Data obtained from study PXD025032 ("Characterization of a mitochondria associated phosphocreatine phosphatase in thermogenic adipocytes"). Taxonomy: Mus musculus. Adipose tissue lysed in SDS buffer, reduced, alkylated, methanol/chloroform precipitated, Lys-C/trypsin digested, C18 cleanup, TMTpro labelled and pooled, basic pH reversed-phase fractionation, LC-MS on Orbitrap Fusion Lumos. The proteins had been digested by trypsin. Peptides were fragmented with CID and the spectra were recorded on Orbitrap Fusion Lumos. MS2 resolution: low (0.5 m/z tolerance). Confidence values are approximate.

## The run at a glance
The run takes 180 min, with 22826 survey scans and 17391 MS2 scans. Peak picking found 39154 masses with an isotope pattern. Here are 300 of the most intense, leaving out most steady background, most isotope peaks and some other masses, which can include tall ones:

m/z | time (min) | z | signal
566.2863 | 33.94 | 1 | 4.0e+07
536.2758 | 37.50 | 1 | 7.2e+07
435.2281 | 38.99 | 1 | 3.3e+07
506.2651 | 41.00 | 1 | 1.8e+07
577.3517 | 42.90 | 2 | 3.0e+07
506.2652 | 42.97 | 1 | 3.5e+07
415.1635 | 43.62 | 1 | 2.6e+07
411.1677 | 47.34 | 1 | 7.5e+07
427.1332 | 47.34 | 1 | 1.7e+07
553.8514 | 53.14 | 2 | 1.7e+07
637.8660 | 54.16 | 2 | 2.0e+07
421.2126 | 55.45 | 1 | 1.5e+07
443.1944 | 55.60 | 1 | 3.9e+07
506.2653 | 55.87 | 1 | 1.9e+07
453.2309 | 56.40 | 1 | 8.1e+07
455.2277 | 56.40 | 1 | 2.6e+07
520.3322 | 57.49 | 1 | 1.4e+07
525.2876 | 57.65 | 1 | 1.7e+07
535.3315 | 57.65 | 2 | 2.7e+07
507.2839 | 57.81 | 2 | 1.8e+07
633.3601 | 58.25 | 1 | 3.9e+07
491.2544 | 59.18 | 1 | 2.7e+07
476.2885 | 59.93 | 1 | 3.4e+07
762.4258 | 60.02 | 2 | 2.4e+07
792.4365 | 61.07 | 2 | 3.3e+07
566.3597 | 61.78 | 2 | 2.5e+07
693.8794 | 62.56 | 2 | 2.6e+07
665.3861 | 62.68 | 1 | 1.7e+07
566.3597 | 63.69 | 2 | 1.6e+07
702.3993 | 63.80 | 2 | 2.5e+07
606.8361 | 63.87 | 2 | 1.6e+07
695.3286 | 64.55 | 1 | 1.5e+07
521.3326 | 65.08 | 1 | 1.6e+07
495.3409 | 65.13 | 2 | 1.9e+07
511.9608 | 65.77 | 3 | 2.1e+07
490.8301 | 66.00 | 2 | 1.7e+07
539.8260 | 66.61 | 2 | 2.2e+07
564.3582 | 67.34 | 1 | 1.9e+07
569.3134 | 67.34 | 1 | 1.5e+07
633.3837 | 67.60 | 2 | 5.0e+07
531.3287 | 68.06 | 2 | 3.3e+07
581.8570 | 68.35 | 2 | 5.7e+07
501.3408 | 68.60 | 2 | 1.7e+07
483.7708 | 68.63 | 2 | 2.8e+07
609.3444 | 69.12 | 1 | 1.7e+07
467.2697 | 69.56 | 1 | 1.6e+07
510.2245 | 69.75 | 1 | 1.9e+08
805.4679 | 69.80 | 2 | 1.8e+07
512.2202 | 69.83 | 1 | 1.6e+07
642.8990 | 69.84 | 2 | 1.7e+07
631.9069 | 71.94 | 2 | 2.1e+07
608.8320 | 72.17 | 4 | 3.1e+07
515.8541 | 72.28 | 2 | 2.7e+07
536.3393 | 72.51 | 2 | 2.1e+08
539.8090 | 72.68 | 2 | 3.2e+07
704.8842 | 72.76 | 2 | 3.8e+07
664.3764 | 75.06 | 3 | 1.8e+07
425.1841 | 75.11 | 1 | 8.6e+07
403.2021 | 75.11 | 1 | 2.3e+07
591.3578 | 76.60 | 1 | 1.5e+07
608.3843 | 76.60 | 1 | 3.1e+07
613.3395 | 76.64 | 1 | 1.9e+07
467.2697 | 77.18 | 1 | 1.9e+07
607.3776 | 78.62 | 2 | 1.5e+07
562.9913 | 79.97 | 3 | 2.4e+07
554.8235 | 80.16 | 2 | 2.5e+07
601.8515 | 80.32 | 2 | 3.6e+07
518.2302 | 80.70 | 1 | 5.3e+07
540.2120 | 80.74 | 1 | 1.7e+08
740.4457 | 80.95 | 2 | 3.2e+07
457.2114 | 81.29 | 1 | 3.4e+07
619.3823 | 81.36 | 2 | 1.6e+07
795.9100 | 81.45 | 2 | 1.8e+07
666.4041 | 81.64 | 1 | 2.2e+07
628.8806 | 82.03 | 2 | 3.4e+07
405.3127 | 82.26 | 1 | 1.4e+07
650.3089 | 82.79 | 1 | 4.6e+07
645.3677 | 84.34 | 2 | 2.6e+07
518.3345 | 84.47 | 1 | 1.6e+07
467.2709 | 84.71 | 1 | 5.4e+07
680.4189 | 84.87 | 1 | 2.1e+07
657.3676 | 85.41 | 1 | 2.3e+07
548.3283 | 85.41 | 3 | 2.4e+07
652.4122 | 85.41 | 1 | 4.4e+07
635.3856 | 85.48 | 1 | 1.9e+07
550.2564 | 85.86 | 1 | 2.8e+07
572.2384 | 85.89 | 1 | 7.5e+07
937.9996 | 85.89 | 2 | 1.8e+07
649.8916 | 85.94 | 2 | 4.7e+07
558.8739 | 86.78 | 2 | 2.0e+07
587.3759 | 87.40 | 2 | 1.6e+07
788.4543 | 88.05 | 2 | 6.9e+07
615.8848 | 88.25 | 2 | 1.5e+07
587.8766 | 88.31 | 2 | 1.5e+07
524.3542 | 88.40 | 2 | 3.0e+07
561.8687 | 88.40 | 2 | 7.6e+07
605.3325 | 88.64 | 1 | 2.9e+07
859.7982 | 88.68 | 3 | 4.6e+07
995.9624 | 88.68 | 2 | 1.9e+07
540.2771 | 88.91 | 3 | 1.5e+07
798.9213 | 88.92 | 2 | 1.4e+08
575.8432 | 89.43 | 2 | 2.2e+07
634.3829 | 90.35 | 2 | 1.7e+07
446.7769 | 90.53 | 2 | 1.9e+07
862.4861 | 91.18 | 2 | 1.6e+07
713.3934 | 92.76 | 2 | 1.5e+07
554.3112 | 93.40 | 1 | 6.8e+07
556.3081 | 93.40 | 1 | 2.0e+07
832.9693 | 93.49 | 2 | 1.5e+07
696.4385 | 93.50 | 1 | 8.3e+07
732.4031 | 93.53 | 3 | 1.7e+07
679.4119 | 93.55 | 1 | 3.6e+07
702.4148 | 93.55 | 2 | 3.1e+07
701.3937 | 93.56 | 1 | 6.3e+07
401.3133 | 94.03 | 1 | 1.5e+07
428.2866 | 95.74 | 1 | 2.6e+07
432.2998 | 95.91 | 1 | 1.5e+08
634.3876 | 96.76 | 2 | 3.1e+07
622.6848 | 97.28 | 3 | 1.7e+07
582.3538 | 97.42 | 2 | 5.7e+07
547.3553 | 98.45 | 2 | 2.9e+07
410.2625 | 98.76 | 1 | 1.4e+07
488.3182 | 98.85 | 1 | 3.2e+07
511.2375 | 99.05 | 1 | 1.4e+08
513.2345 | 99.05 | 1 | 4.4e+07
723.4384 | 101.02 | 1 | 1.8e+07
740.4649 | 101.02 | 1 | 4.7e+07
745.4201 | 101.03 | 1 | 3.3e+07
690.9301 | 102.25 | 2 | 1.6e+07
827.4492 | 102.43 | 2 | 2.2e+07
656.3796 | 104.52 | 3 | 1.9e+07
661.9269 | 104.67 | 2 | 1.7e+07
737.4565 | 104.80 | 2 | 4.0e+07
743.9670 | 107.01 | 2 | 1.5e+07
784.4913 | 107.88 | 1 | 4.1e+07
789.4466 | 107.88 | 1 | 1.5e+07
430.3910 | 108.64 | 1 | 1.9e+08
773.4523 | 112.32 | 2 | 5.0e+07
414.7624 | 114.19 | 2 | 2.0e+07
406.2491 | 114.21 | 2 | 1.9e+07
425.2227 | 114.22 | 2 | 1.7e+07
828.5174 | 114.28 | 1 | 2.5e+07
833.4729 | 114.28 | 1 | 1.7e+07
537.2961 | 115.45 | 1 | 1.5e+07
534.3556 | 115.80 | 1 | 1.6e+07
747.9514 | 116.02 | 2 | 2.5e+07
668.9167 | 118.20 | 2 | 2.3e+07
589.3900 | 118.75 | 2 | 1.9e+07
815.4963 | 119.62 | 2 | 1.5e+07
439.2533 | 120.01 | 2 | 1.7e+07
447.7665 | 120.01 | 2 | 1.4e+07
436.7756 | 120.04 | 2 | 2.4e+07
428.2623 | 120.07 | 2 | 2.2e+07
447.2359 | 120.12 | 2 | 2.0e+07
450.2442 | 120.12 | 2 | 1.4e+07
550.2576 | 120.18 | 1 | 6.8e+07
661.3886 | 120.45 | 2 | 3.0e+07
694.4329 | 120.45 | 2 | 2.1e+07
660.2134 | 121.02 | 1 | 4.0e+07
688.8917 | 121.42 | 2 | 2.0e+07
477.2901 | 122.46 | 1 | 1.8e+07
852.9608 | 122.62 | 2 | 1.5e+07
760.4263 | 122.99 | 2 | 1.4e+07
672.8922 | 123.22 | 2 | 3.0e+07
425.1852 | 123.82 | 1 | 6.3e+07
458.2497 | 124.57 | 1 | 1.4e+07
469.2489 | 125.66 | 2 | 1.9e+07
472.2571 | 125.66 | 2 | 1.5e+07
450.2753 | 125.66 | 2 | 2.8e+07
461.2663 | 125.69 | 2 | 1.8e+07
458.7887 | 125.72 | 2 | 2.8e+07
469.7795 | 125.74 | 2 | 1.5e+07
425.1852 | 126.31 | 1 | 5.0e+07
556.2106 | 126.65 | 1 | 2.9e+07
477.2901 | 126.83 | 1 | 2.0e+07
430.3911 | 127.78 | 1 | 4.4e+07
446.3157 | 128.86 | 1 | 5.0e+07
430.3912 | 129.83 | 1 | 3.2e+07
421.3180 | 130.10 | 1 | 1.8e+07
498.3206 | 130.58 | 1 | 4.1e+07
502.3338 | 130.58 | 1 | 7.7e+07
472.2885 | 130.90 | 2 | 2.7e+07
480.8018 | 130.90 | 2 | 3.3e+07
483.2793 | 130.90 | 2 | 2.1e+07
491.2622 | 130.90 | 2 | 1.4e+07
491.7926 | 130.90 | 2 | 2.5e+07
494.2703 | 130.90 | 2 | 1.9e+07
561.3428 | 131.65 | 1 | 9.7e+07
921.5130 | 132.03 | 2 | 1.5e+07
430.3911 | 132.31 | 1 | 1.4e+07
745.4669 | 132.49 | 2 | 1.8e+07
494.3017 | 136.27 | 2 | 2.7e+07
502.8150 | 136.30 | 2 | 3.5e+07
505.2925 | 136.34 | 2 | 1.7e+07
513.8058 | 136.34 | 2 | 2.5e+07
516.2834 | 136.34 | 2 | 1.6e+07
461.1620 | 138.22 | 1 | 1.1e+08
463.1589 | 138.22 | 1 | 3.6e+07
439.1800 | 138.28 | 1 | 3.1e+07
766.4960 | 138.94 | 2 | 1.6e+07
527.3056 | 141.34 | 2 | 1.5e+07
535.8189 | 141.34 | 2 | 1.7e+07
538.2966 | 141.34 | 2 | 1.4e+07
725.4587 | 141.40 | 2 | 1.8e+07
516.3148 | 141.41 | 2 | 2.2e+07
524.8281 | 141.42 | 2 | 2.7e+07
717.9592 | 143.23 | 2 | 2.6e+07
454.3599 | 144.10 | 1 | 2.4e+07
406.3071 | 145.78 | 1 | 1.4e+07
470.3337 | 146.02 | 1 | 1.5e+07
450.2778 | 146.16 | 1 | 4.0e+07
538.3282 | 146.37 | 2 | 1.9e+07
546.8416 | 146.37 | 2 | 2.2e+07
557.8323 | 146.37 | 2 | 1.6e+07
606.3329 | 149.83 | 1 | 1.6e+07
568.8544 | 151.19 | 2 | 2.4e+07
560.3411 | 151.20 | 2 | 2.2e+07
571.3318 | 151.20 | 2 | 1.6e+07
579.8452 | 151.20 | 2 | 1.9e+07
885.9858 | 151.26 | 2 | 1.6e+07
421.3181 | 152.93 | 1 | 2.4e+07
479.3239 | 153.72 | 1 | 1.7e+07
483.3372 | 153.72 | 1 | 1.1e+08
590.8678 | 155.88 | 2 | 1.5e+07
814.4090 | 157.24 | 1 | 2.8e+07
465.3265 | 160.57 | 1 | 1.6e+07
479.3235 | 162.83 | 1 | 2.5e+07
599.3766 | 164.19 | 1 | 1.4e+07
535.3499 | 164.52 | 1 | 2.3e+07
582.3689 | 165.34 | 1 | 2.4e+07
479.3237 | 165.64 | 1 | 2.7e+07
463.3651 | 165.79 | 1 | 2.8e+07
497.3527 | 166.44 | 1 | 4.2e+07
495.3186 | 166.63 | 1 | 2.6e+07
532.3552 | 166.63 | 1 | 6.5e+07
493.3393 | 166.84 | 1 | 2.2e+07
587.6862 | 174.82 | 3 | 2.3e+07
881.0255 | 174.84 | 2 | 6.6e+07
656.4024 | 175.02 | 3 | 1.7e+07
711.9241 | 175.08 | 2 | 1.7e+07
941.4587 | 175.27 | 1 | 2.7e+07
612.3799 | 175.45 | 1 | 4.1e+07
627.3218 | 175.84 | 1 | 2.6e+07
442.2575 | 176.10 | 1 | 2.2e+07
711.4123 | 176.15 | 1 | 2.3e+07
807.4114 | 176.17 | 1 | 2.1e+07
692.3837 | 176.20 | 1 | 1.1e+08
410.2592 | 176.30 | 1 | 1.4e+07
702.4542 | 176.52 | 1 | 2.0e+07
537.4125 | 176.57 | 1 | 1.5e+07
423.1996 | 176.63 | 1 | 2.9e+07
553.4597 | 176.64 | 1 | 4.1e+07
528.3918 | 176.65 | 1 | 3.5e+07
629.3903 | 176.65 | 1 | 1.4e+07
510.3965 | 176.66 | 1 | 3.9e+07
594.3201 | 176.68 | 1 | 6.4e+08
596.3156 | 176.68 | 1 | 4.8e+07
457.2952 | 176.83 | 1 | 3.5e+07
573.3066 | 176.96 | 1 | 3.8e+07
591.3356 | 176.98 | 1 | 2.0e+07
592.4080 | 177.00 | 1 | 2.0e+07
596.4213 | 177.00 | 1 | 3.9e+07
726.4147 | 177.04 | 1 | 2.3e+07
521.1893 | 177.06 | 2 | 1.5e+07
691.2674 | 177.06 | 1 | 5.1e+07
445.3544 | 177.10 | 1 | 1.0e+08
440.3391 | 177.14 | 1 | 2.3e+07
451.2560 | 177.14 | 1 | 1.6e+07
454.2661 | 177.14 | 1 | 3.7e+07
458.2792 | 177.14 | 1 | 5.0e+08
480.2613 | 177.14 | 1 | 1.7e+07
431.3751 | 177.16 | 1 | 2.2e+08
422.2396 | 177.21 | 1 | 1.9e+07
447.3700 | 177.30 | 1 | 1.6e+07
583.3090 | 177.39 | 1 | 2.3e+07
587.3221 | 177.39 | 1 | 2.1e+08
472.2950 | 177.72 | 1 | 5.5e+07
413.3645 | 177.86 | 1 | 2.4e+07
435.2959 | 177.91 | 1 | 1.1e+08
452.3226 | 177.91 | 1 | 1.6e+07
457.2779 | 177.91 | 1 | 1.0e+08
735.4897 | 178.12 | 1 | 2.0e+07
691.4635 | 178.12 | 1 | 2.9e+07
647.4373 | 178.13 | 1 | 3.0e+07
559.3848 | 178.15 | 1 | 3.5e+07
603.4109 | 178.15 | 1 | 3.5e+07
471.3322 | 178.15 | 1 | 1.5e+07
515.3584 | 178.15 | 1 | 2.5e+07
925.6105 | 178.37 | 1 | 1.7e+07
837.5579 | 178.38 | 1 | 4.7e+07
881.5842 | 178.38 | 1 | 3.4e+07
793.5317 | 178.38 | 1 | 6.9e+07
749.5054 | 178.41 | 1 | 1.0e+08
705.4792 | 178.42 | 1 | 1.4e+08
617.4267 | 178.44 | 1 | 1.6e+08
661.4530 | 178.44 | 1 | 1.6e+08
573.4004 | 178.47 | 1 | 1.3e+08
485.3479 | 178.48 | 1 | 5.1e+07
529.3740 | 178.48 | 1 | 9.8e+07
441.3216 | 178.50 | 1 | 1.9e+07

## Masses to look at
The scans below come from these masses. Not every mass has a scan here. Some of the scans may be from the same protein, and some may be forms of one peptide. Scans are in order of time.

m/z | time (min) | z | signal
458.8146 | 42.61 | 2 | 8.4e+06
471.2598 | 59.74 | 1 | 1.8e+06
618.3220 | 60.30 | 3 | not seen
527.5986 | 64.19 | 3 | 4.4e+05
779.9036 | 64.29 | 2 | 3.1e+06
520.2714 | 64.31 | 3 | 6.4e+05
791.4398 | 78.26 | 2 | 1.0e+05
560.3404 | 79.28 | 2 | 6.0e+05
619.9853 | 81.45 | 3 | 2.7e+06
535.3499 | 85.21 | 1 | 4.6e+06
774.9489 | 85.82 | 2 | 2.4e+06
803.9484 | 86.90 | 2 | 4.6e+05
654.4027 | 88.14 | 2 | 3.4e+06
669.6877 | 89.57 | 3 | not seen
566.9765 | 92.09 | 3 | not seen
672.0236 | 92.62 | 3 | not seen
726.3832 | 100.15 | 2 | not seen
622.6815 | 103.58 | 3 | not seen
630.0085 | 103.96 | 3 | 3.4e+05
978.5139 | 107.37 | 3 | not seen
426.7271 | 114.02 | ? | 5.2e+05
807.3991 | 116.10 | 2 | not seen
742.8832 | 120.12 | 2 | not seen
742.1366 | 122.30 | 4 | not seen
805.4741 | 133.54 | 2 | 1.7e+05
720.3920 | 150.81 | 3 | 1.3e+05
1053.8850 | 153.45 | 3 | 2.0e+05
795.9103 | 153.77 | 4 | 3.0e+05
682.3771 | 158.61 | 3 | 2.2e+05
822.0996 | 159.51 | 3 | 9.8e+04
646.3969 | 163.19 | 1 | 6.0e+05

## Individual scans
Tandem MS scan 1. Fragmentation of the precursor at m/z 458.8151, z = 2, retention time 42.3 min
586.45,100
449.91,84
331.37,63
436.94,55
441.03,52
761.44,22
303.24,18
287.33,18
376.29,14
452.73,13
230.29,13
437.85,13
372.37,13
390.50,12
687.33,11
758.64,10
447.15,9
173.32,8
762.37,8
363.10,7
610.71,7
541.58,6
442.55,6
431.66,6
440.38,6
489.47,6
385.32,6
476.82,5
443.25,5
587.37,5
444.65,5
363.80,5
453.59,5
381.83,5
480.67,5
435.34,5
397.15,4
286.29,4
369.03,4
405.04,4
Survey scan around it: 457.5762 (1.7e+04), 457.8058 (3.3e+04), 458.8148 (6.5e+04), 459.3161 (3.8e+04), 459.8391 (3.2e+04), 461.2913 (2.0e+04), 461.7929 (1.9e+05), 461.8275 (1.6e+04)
Assigned peaks: no ion series assigned
Sequence: not identified

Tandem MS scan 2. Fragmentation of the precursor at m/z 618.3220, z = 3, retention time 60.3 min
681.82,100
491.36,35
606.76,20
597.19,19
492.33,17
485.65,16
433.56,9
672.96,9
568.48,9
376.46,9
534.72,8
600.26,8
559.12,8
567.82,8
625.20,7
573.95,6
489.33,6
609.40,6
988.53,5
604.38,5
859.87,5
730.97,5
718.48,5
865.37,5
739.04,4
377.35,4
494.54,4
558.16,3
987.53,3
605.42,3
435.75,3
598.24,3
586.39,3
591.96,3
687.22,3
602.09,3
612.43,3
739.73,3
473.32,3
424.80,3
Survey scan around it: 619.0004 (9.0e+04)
Assigned peaks:
- 376.46: y1
- 491.36: y2
- 604.38: y3
- 718.48: y4
- 433.56: y5++
- 987.53: b8
- 567.82: b9++
- 681.82: b11++
- 739.04: b12++
- 473.32: y2-H2O
- 586.39: y3-H2O
- 435.75: b7-H2O++
Sequence: (+229.16)-ANAGEESVM(+15.99)NLDK(+229.16) as its M+1 isotope, probability 0.45; (+229.16)-AN(+0.98)AGEESVM(+15.99)NLDK(+229.16), probability 0.40; something unlisted, probability 0.15
A deamidated peptide is hard to tell from a heavier isotope of the unmodified one.

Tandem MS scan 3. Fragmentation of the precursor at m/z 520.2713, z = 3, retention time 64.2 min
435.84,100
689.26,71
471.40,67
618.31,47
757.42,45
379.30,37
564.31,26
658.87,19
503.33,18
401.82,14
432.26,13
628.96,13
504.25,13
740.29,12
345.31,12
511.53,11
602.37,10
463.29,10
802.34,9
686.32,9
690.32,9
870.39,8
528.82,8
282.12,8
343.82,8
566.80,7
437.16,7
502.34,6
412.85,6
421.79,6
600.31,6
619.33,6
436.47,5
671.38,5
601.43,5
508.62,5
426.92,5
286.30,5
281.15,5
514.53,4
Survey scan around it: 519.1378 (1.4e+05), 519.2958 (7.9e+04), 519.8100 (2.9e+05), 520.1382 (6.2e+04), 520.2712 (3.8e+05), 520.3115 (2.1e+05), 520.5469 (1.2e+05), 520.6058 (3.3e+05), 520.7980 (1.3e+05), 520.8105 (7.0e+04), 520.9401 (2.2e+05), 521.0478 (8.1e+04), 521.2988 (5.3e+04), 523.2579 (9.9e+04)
Assigned peaks:
- 432.26: y3
- 503.33: y4
- 618.31: y5
- 689.26: y6
- 345.31: y6++
- 802.34: y7
- 401.82: y7++
- 437.16: y8++
- 686.32: b4
- 757.42: b5
- 379.30: b5++
- 870.39: b6
- 435.84: b6++
- 471.40: b7++
- 528.82: b8++
- 564.31: b9++
- 628.96: b10++
- 600.31: y5-H2O
- 740.29: b5-NH3
- 426.92: b6-H2O++
- 619.33: y5 isotope
- 690.32: y6 isotope
Sequence: (+229.16)-NVQDAIADAEQR, probability 0.99

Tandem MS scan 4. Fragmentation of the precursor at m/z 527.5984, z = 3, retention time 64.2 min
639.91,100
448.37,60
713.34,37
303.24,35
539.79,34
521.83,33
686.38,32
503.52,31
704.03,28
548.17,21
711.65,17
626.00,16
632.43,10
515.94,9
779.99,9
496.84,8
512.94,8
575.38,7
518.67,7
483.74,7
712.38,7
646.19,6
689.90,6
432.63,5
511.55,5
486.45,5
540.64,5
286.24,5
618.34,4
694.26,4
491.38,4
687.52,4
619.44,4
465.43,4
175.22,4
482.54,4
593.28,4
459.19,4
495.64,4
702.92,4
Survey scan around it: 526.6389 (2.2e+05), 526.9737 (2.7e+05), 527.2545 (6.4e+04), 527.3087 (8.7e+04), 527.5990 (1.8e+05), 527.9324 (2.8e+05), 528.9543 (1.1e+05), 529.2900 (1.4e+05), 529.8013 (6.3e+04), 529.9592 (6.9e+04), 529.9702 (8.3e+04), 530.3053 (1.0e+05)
Compared with scan 3, the neutral mass is about 21.98 Da heavier. The peaks in common include that scan's b4 and y4. Moved by the same mass, divided by the ion's charge: that scan's b8++ to 539.79, b10++ to 639.91, y6 to 711.65, y8++ to 448.37.
Assigned peaks:
- 175.22: y1
- 303.24: y2
- 503.52: y4
- 711.65: y6
- 448.37: y8++
- 686.38: b4
- 539.79: b8++
- 639.91: b10++
- 704.03: b11++
- 486.45: y4-NH3
- 496.84: y9-H2O++
- 521.83: precursor-H2O+++
- 687.52: b4 isotope
Sequence: (+229.16)-NVQDAIADAEQR and a sodium ion in place of a proton (+21.982 Da), position not fixed by the fragments, probability 0.90

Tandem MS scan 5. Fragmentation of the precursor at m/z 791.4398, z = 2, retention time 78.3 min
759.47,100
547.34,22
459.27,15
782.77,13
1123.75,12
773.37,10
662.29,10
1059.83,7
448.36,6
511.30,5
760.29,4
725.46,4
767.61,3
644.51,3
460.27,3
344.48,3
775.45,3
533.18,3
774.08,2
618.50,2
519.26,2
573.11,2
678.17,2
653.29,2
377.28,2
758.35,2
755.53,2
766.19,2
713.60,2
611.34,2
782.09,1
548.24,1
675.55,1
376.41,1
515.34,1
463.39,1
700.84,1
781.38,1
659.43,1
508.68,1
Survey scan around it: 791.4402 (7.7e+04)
Assigned peaks:
- 1123.75: y7
- 344.48: b1
- 459.27: b2
- 782.77: precursor-H2O++
- 460.27: b2 isotope
Sequence: (+229.16)-NDPM(+15.99)LLYNK(+229.16), probability 0.50; something unlisted, probability 0.50

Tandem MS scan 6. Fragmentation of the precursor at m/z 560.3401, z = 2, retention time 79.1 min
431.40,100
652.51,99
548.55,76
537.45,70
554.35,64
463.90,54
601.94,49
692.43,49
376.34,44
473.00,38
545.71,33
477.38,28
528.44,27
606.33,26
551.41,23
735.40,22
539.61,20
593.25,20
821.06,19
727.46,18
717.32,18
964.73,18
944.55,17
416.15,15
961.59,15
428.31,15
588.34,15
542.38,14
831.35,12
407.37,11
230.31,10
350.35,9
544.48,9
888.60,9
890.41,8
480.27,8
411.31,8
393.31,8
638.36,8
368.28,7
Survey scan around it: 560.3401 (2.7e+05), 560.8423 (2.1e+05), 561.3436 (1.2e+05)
Assigned peaks:
- 428.31: y4
- 727.46: y7
- 393.31: b1
- 480.27: b2
- 593.25: b3
- 692.43: b4
- 888.60: b6
- 411.31: y4-NH3
- 551.41: precursor-H2O++
Sequence: (+229.16)-YSLVPVGR, probability 0.90

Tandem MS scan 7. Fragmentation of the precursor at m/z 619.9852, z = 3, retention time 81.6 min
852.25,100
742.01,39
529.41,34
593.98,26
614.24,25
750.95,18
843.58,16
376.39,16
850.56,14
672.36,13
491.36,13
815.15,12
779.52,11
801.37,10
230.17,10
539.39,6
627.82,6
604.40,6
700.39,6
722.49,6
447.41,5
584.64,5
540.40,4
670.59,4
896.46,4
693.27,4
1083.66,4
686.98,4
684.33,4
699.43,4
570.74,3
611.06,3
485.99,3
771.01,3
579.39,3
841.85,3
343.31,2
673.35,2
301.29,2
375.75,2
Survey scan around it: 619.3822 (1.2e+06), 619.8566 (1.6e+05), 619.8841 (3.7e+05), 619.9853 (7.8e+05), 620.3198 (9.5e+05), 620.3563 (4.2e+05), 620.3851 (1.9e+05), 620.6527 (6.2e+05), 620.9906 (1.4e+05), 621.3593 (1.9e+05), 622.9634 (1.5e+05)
Assigned peaks: no ion series assigned
Sequence: unassigned

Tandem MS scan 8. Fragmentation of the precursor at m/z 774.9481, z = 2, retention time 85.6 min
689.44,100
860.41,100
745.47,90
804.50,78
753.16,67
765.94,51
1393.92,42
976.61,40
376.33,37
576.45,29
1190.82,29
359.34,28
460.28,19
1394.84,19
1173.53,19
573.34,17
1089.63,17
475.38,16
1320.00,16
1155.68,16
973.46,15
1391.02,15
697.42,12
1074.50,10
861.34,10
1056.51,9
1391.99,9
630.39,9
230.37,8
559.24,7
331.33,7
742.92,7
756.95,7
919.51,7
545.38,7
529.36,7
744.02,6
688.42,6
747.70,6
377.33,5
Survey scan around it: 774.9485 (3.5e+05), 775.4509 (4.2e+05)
Assigned peaks:
- 376.33: y1
- 475.38: y2
- 576.45: y3
- 689.44: y4
- 804.50: y5
- 919.51: y6
- 976.61: y7
- 1089.63: y8
- 1190.82: y9
- 460.28: b2
- 573.34: b3
- 630.39: b4
- 745.47: b5
- 860.41: b6
- 973.46: b7
- 1074.50: b8
- 1173.53: b9
- 559.24: y3-NH3
- 1056.51: b8-H2O
- 1155.68: b9-H2O
- 331.33: a1
- 545.38: a3
- 359.34: b1 or y1-NH3
- 765.94: precursor-H2O++
- 377.33: y1 isotope
- 861.34: b6 isotope
Sequence: (+229.16)-ETLGDDITVK(+229.16), probability 0.99

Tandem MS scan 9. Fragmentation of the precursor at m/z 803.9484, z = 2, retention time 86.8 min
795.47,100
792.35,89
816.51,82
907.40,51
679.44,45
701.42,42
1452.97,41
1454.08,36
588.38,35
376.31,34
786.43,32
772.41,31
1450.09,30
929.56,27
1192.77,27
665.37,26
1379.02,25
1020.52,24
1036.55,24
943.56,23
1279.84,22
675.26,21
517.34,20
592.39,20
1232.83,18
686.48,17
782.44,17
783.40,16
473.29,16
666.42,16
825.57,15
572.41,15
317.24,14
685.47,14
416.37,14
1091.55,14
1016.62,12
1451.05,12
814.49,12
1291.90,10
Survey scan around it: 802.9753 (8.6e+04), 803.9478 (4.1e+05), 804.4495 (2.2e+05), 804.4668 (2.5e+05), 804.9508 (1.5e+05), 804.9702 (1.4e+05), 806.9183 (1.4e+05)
Assigned peaks:
- 376.31: y1
- 665.37: y4
- 473.29: b3
- 572.41: b4
- 685.47: b5
Sequence: [+229.1629]-VGSVLQEGCEK[+229.1629], probability 0.90

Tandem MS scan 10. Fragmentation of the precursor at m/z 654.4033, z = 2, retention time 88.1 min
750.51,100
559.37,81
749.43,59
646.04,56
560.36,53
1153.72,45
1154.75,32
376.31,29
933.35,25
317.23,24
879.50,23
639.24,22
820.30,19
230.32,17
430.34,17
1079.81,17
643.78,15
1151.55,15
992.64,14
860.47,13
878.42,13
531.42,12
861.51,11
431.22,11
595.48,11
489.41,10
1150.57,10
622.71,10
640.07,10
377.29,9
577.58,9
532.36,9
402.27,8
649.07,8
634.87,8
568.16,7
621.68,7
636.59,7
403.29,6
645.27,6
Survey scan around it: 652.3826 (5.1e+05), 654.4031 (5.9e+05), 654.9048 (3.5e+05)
Assigned peaks:
- 376.31: y1
- 489.41: y2
- 749.43: y4
- 878.42: y5
- 317.23: b1
- 430.34: b2
- 559.37: b3
- 860.47: y5-H2O
- 402.27: a2
- 531.42: a3
- 645.27: precursor-H2O++
- 377.29: y1 isotope
Sequence: (+229.16)-SIEPYLK(+229.16), probability 0.60; something unlisted, probability 0.40

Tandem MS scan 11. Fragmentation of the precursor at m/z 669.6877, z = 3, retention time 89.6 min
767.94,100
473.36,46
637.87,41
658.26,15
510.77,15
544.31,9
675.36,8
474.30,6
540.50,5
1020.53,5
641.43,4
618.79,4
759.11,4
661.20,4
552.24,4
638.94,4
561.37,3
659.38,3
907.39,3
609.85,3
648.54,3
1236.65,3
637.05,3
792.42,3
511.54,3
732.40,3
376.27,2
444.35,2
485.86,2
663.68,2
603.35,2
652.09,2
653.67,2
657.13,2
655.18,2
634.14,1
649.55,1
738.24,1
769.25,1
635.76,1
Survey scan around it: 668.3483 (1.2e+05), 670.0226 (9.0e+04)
Assigned peaks:
- 376.27: y1
- 473.36: y2
- 544.31: y3
- 658.26: y4
- 661.20: b4
- 792.42: b5
- 907.39: b6
- 1020.53: b7
- 510.77: b7++
- 561.37: b8++
- 1236.65: b9
- 618.79: b9++
- 675.36: b10++
- 732.40: b11++
- 767.94: b12++
- 641.43: y4-NH3
- 552.24: b8-H2O++
- 609.85: b9-H2O++
- 474.30: y2 isotope
- 659.38: y4 isotope
Sequence: (+229.16)-SESQMDITDINAPK(+229.16), probability 0.99

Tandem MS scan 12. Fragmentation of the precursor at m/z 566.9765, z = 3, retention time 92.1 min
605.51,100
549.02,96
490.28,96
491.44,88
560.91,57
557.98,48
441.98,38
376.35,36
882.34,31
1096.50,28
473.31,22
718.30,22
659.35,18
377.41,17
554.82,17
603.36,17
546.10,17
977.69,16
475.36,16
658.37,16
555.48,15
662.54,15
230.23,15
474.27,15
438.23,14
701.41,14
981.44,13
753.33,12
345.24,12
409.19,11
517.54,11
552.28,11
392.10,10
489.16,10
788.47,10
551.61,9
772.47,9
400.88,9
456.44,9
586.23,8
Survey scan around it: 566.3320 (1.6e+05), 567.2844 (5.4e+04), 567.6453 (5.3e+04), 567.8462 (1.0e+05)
Assigned peaks:
- 376.35: y1
- 490.28: y2
- 603.36: y3
- 718.30: y4
- 409.19: y5++
- 555.48: y7++
- 489.16: b2
- 753.33: b4
- 882.34: b5
- 441.98: b5++
- 981.44: b6
- 1096.50: b7
- 549.02: b7++
- 605.51: b8++
- 662.54: b9++
- 701.41: y4-NH3
- 560.91: precursor-H2O+++
Sequence: (+229.16)-MQTYEVDLNK(+229.16), probability 0.99

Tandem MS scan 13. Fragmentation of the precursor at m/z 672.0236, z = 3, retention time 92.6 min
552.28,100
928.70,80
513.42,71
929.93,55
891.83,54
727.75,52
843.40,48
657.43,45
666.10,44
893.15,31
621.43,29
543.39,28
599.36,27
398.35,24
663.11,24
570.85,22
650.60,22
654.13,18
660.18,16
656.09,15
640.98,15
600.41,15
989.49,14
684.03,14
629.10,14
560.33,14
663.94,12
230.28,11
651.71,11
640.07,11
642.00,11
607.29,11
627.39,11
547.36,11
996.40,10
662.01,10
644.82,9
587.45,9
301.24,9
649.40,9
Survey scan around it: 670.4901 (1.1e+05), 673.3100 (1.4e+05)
Assigned peaks:
- 587.45: y3
- 513.42: y7++
- 570.85: y8++
- 684.03: y10++
- 843.40: y13++
- 547.36: b3
- 989.49: b7
- 621.43: b9++
- 657.43: y4-NH3
- 662.01: b10-H2O++
- 301.24: a1
- 666.10: precursor-H2O+++
Sequence: (+229.16)-VFATPEDTEVSPNK(+229.16) with a sodium ion in place of a proton (+21.982 Da); the site is not settled, probability 0.30; something unlisted, probability 0.70

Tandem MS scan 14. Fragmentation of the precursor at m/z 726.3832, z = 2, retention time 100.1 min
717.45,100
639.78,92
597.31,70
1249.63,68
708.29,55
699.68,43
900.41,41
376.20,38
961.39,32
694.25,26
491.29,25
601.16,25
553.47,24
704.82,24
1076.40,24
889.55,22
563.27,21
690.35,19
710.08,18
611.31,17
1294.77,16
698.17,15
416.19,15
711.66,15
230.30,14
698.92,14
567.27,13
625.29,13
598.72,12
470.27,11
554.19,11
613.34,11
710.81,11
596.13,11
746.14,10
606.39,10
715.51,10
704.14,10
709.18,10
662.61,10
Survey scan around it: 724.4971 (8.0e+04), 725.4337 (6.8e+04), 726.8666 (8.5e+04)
Assigned peaks:
- 376.20: y1
- 491.29: y2
- 606.39: y3
- 889.55: y5
- 416.19: b2
- 563.27: b3
- 961.39: b6
- 1076.40: b7
- 717.45: precursor-H2O++
Sequence: (+229.16)-GEFPWDDK(+229.16), probability 0.98

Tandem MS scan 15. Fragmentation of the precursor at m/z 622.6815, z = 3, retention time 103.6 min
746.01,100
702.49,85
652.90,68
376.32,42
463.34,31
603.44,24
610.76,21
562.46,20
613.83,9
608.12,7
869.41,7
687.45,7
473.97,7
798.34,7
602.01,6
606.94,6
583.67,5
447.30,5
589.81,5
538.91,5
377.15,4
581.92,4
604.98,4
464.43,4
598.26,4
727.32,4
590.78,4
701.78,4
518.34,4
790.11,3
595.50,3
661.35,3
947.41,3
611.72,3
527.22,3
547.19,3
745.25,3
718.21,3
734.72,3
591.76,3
Assigned peaks:
- 376.32: y1
- 463.34: y2
- 562.46: y3
- 661.35: y4
- 947.41: b6
- 603.44: b8++
- 652.90: b9++
- 702.49: b10++
- 746.01: b11++
- 687.45: b4-H2O
- 377.15: y1 isotope
- 464.43: y2 isotope
Sequence: (+229.16)-SQYPEIEEVVSK(+229.16), probability 0.99

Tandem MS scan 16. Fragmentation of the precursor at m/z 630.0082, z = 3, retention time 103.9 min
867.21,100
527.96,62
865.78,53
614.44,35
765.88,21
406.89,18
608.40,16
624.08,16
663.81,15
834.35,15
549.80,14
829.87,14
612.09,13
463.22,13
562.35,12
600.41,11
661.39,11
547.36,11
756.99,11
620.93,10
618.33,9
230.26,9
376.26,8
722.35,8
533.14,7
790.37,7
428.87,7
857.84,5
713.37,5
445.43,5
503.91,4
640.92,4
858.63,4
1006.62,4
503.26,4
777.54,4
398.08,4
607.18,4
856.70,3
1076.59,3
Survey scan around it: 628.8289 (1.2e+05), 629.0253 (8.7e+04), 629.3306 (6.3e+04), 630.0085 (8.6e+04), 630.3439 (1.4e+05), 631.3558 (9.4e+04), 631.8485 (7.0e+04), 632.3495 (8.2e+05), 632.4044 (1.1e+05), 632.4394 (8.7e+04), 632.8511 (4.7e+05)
Relative to scan 15, the neutral mass is about 21.98 Da heavier. The peaks in common include scan 15's y1, y2, y3 and y4. Moved by the same mass, divided by the ion's charge: that scan's b8++ to 614.44, b9++ to 663.81, b11++ to 756.99.
Assigned peaks:
- 376.26: y1
- 463.22: y2
- 562.35: y3
- 661.39: y4
- 790.37: y5
- 527.96: y7++
- 640.92: y9++
- 722.35: y10++
- 608.40: b3
- 834.35: b5
- 549.80: b7++
- 614.44: b8++
- 663.81: b9++
- 756.99: b11++
- 777.54: y11-H2O++
- 624.08: precursor-H2O+++
Sequence: (+229.16)-SQYPEIEEVVSK(+229.16) with a sodium ion in place of a proton (+21.982 Da); the site is not settled, probability 0.90

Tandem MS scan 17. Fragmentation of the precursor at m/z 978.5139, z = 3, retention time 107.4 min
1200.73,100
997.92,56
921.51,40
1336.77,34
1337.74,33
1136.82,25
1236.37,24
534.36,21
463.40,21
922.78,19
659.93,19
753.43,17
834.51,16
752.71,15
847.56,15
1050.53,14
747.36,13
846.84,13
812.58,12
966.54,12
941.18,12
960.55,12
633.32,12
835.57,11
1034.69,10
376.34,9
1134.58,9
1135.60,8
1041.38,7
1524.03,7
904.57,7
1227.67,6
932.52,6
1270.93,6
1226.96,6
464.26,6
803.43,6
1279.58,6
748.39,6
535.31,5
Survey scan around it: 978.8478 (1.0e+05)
Assigned peaks:
- 376.34: y1
- 463.40: y2
- 534.36: y3
- 633.32: y4
- 747.36: y5
- 834.51: y6
- 921.51: y7
- 1034.69: y8
- 1336.77: b11
- 812.58: b14++
- 1279.58: b24++
- 904.57: y7-NH3
- 803.43: b14-H2O++
- 846.84: b15-H2O++
- 941.18: b17-H2O++
- 997.92: b18-H2O++
- 535.31: y3 isotope
- 748.39: y5 isotope
- 835.57: y6 isotope
- 1337.74: b11 isotope
Sequence: (+229.16)-M(+15.99)SGDLSSNVTVSVTSSTISSNVASK(+229.16) as its M+1 isotope, probability 0.80; (+229.16)-M(+15.99)SGDLSSN(+0.98)VTVSVTSSTISSNVASK(+229.16), probability 0.05; something unlisted, probability 0.15

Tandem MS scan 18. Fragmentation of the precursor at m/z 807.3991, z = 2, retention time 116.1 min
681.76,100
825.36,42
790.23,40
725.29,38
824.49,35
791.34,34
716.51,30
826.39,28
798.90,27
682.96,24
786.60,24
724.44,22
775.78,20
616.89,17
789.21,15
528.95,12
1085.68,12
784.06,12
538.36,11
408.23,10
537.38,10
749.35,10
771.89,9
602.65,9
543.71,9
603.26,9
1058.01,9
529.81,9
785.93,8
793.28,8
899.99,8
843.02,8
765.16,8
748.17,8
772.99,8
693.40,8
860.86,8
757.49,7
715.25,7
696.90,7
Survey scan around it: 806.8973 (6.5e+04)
Assigned peaks: no ion series assigned
Sequence: unknown

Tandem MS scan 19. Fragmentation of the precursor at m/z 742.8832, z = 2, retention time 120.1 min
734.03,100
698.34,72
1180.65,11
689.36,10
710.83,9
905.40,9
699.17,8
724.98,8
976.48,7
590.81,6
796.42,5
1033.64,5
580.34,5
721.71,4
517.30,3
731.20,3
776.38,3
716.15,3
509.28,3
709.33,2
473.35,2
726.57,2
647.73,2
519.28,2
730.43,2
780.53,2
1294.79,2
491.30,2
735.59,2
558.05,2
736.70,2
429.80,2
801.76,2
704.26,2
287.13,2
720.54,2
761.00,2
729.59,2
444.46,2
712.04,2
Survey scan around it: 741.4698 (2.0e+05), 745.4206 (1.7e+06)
Assigned peaks:
- 509.28: y5
- 580.34: y6
- 709.33: y7
- 796.42: y8
- 519.28: b3
- 689.36: b5
- 776.38: b6
- 905.40: b7
- 976.48: b8
- 1033.64: b9
- 1180.65: b10
- 1294.79: b11
- 734.03: precursor-H2O++
Sequence: (+229.16)-AAFGLSEAGFNTA, probability 0.99

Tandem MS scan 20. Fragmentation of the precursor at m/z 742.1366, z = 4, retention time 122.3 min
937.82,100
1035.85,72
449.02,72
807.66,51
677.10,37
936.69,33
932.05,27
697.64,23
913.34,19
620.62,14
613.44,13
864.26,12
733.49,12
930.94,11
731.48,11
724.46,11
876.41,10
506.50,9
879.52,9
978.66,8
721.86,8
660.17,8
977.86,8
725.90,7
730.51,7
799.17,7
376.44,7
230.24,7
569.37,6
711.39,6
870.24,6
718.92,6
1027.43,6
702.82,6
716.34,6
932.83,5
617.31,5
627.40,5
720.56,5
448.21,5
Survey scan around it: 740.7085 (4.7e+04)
Assigned peaks: no ion series assigned
Sequence: unidentified

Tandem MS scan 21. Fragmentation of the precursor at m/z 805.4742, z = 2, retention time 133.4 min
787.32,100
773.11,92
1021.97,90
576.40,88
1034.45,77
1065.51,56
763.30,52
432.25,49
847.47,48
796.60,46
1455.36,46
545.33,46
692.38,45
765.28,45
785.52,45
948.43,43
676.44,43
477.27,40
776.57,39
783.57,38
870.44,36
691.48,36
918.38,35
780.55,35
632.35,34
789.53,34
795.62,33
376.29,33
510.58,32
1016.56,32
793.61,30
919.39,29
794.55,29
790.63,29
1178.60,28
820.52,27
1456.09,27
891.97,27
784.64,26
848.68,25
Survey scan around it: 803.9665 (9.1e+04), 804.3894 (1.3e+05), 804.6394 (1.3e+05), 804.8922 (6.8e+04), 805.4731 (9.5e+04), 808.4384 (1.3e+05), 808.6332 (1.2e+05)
Assigned peaks:
- 376.29: y1
- 477.27: y2
- 576.40: y3
- 691.48: y4
- 847.47: y6
- 918.38: y7
- 1065.51: y8
- 1178.60: y9
- 432.25: b2
- 545.33: b3
- 692.38: b4
- 763.30: b5
- 820.52: b6
- 1034.45: b8
- 796.60: precursor-H2O++
Sequence: (+229.16)-AMIFAGVDVTK(+229.16), probability 0.99

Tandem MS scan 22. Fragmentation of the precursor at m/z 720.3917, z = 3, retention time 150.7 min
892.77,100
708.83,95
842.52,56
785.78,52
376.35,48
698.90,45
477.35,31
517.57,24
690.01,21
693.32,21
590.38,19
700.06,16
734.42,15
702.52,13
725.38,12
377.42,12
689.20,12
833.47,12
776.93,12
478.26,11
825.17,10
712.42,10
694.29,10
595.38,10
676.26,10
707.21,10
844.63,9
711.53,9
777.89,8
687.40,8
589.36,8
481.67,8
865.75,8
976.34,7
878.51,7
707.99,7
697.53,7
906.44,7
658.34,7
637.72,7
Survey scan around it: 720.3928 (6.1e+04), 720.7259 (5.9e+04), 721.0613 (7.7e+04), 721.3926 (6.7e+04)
Assigned peaks:
- 376.35: y1
- 477.35: y2
- 590.38: y3
- 693.32: y4
- 976.34: b8
- 517.57: b9++
- 785.78: b14++
- 892.77: b16++
- 377.42: y1 isotope
- 478.26: y2 isotope
- 694.29: y4 isotope
Sequence: [+229.1629]-AAFGLSEAGFNTACLTK[+229.1629], probability 0.90

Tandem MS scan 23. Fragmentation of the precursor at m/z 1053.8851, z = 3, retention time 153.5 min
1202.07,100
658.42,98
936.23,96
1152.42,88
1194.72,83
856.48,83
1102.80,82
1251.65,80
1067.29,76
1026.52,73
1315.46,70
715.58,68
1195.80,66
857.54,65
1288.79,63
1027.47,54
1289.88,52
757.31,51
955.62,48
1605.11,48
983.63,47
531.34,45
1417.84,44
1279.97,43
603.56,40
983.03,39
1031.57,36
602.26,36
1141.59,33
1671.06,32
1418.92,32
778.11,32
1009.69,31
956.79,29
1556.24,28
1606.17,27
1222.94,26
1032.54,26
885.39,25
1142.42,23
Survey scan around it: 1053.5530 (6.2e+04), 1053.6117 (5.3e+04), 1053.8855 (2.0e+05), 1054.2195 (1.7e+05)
Assigned peaks:
- 658.42: y8
- 757.31: y9
- 856.48: y10
- 955.62: y11
- 1026.52: y12
- 1141.59: y13
- 1288.79: y14
- 1417.84: y15
- 778.11: y16++
- 983.03: y20++
- 1222.94: y24++
- 531.34: b3
- 602.26: b4
- 715.58: b5
- 1031.57: b8
- 1194.72: b9
- 936.23: b15++
- 1009.69: b16++
- 1067.29: b17++
- 1102.80: b18++
- 1152.42: b19++
- 1202.07: b20++
- 1279.97: b22++
- 1315.46: b23++
- 885.39: y18++ or b7-H2O
- 956.79: y11 isotope
- 1027.47: y12 isotope
- 1032.54: b8 isotope
- 1142.42: y13 isotope
- 1195.80: b9 isotope
- 1289.88: y14 isotope
- 1418.92: y15 isotope
Sequence: (+229.16)-VSDAISTQYPVVDHEFDAVVVGAGGAGLR as its M+1 isotope, probability 0.85; something unlisted, probability 0.15

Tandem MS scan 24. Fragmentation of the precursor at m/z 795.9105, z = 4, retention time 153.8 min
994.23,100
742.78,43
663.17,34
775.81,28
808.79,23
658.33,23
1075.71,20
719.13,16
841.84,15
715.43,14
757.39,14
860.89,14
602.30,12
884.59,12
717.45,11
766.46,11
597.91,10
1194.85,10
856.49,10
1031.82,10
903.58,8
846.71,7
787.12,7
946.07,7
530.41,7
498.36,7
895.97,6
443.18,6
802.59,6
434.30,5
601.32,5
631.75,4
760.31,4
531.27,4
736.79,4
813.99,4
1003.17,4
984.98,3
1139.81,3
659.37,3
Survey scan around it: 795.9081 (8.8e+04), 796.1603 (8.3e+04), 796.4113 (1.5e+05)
Assigned peaks:
- 530.41: y6
- 601.32: y7
- 658.33: y8
- 757.39: y9
- 856.49: y10
- 846.71: y17++
- 895.97: y18++
- 994.23: y20++
- 663.17: y20+++
- 1075.71: y21++
- 717.45: y21+++
- 1139.81: y22++
- 760.31: y22+++
- 602.30: b4
- 715.43: b5
- 802.59: b6
- 903.58: b7
- 1194.85: b9
- 984.98: y20-H2O++
- 597.91: y18+++ or b9++
- 659.37: y8 isotope
Sequence: (+229.16)-VSDAISTQYPVVDHEFDAVVVGAGGAGLR and a sodium ion in place of a proton (+21.982 Da), position not fixed by the fragments, probability 0.90

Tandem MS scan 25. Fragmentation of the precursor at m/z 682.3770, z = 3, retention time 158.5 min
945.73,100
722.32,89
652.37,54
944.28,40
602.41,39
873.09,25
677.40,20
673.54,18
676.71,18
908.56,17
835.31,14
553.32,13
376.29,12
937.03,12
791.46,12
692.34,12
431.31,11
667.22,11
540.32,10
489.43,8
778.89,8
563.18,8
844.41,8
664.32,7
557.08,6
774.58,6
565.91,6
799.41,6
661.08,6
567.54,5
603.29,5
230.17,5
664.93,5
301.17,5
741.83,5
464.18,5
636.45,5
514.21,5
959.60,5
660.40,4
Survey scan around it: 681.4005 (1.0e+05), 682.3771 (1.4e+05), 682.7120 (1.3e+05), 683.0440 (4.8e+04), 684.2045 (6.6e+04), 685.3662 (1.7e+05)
Assigned peaks:
- 376.29: y1
- 489.43: y2
- 602.41: y3
- 677.40: y10++
- 741.83: y11++
- 791.46: y12++
- 873.09: y13++
- 301.17: b1
- 464.18: b2
- 563.18: b3
- 692.34: b4
- 722.32: b11++
- 778.89: b12++
- 835.31: b13++
- 664.32: a4
- 676.71: precursor-H2O+++
- 603.29: y3 isotope
Sequence: (+229.16)-AYVEANQMLGDLIK(+229.16) with a sodium ion in place of a proton (+21.982 Da) (unlocalised), probability 0.90

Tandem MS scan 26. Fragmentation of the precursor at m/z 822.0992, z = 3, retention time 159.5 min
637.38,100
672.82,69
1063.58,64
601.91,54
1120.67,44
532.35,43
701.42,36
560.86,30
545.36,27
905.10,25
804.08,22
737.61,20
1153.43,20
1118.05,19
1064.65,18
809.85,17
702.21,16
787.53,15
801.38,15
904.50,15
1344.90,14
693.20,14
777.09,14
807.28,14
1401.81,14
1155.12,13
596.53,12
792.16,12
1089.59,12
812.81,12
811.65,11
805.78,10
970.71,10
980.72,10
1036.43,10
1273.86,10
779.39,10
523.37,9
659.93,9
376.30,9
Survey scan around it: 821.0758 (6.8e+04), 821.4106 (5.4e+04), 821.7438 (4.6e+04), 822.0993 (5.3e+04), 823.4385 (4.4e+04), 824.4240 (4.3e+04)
Assigned peaks:
- 376.30: y1
- 1063.58: y7
- 532.35: y7++
- 1120.67: y8
- 560.86: y8++
- 596.53: y9++
- 1089.59: b8
- 545.36: b8++
- 601.91: b9++
- 1273.86: b10
- 637.38: b10++
- 1344.90: b11
- 672.82: b11++
- 1401.81: b12
- 701.42: b12++
- 980.72: b17++
- 1064.65: y7 isotope
Sequence: (+229.16)-NGESIMVELAAGPFENAEK(+229.16), probability 0.90

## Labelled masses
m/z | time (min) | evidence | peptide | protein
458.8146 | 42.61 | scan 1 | unassigned | -
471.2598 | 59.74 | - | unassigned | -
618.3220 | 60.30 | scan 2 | (+229.16)-ANAGEESVM(+15.99)NLDK(+229.16) as its M+1 isotope (uncertain) | Sdha
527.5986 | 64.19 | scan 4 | (+229.16)-NVQDAIADAEQR and a sodium ion in place of a proton (+21.982 Da), position not fixed by the fragments | KRT2 of Homo sapiens (or a close relative), a contaminant
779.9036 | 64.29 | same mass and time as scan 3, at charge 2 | (+229.16)-NVQDAIADAEQR | KRT2 of Homo sapiens (or a close relative), a contaminant
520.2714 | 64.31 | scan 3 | (+229.16)-NVQDAIADAEQR | KRT2 of Homo sapiens (or a close relative), a contaminant
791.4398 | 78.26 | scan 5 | (+229.16)-NDPM(+15.99)LLYNK(+229.16) (uncertain) | Mme, if the peptide is right
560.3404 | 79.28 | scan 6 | (+229.16)-YSLVPVGR | Nectin2
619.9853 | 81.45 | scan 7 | unassigned | -
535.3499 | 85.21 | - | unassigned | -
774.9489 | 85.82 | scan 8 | (+229.16)-ETLGDDITVK(+229.16) | Sppl2a
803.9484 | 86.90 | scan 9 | [+229.1629]-VGSVLQEGCEK[+229.1629] | Sdha
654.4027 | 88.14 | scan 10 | (+229.16)-SIEPYLK(+229.16) (uncertain) | Sdhb, if the peptide is right
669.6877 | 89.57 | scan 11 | (+229.16)-SESQMDITDINAPK(+229.16) | Mme
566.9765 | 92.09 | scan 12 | (+229.16)-MQTYEVDLNK(+229.16) | Sdhb
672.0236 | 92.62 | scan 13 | (+229.16)-VFATPEDTEVSPNK(+229.16) with a sodium ion in place of a proton (+21.982 Da); the site is not settled (only a guess) | Bcam, if the peptide is right
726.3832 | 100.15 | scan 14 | (+229.16)-GEFPWDDK(+229.16) | Afg3l1
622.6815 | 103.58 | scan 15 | (+229.16)-SQYPEIEEVVSK(+229.16) | Ndufaf4
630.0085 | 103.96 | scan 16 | (+229.16)-SQYPEIEEVVSK(+229.16) with a sodium ion in place of a proton (+21.982 Da) (unlocalised) | Ndufaf4
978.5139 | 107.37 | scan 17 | (+229.16)-M(+15.99)SGDLSSNVTVSVTSSTISSNVASK(+229.16) as its M+1 isotope (modification uncertain) | KRT2 of Homo sapiens (or a close relative), a contaminant
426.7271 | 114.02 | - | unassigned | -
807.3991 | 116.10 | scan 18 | unassigned | -
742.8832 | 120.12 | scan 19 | (+229.16)-AAFGLSEAGFNTA | Sdha
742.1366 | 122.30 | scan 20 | unassigned | -
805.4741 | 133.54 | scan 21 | (+229.16)-AMIFAGVDVTK(+229.16) | Sdha
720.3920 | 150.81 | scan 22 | [+229.1629]-AAFGLSEAGFNTACLTK[+229.1629] | Sdha
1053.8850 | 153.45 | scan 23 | (+229.16)-VSDAISTQYPVVDHEFDAVVVGAGGAGLR as its M+1 isotope | Sdha
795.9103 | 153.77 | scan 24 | (+229.16)-VSDAISTQYPVVDHEFDAVVVGAGGAGLR, carrying a sodium ion in place of a proton (+21.982 Da) at an undetermined site | Sdha
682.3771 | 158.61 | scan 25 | (+229.16)-AYVEANQMLGDLIK(+229.16), carrying a sodium ion in place of a proton (+21.982 Da) at an undetermined site | Pc
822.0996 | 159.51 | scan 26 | (+229.16)-NGESIMVELAAGPFENAEK(+229.16) | Sppl2a
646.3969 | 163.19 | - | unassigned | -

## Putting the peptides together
- Scans 2, 9, 19, 21, 22, 23 and 24: 6 peptides of Succinate dehydrogenase [ubiquinone] flavoprotein subunit, mitochondrial (Sdha, Q8K2B3). These scans cover residues 47-92, 387-397, 486-498 and 528-538 of its 664 residues.
- Scans 3, 4 and 17: 2 peptides of Keratin, type II cytoskeletal 2 epidermal (KRT2, P35908, Homo sapiens), a common contaminant. These scans cover residues 419-430 and 491-515 of its 639 residues.
- Scans 8 and 26: 2 peptides of Signal peptide peptidase-like 2A (Sppl2a, Q9JJF9). These scans cover residues 153-162 and 368-386 of its 523 residues.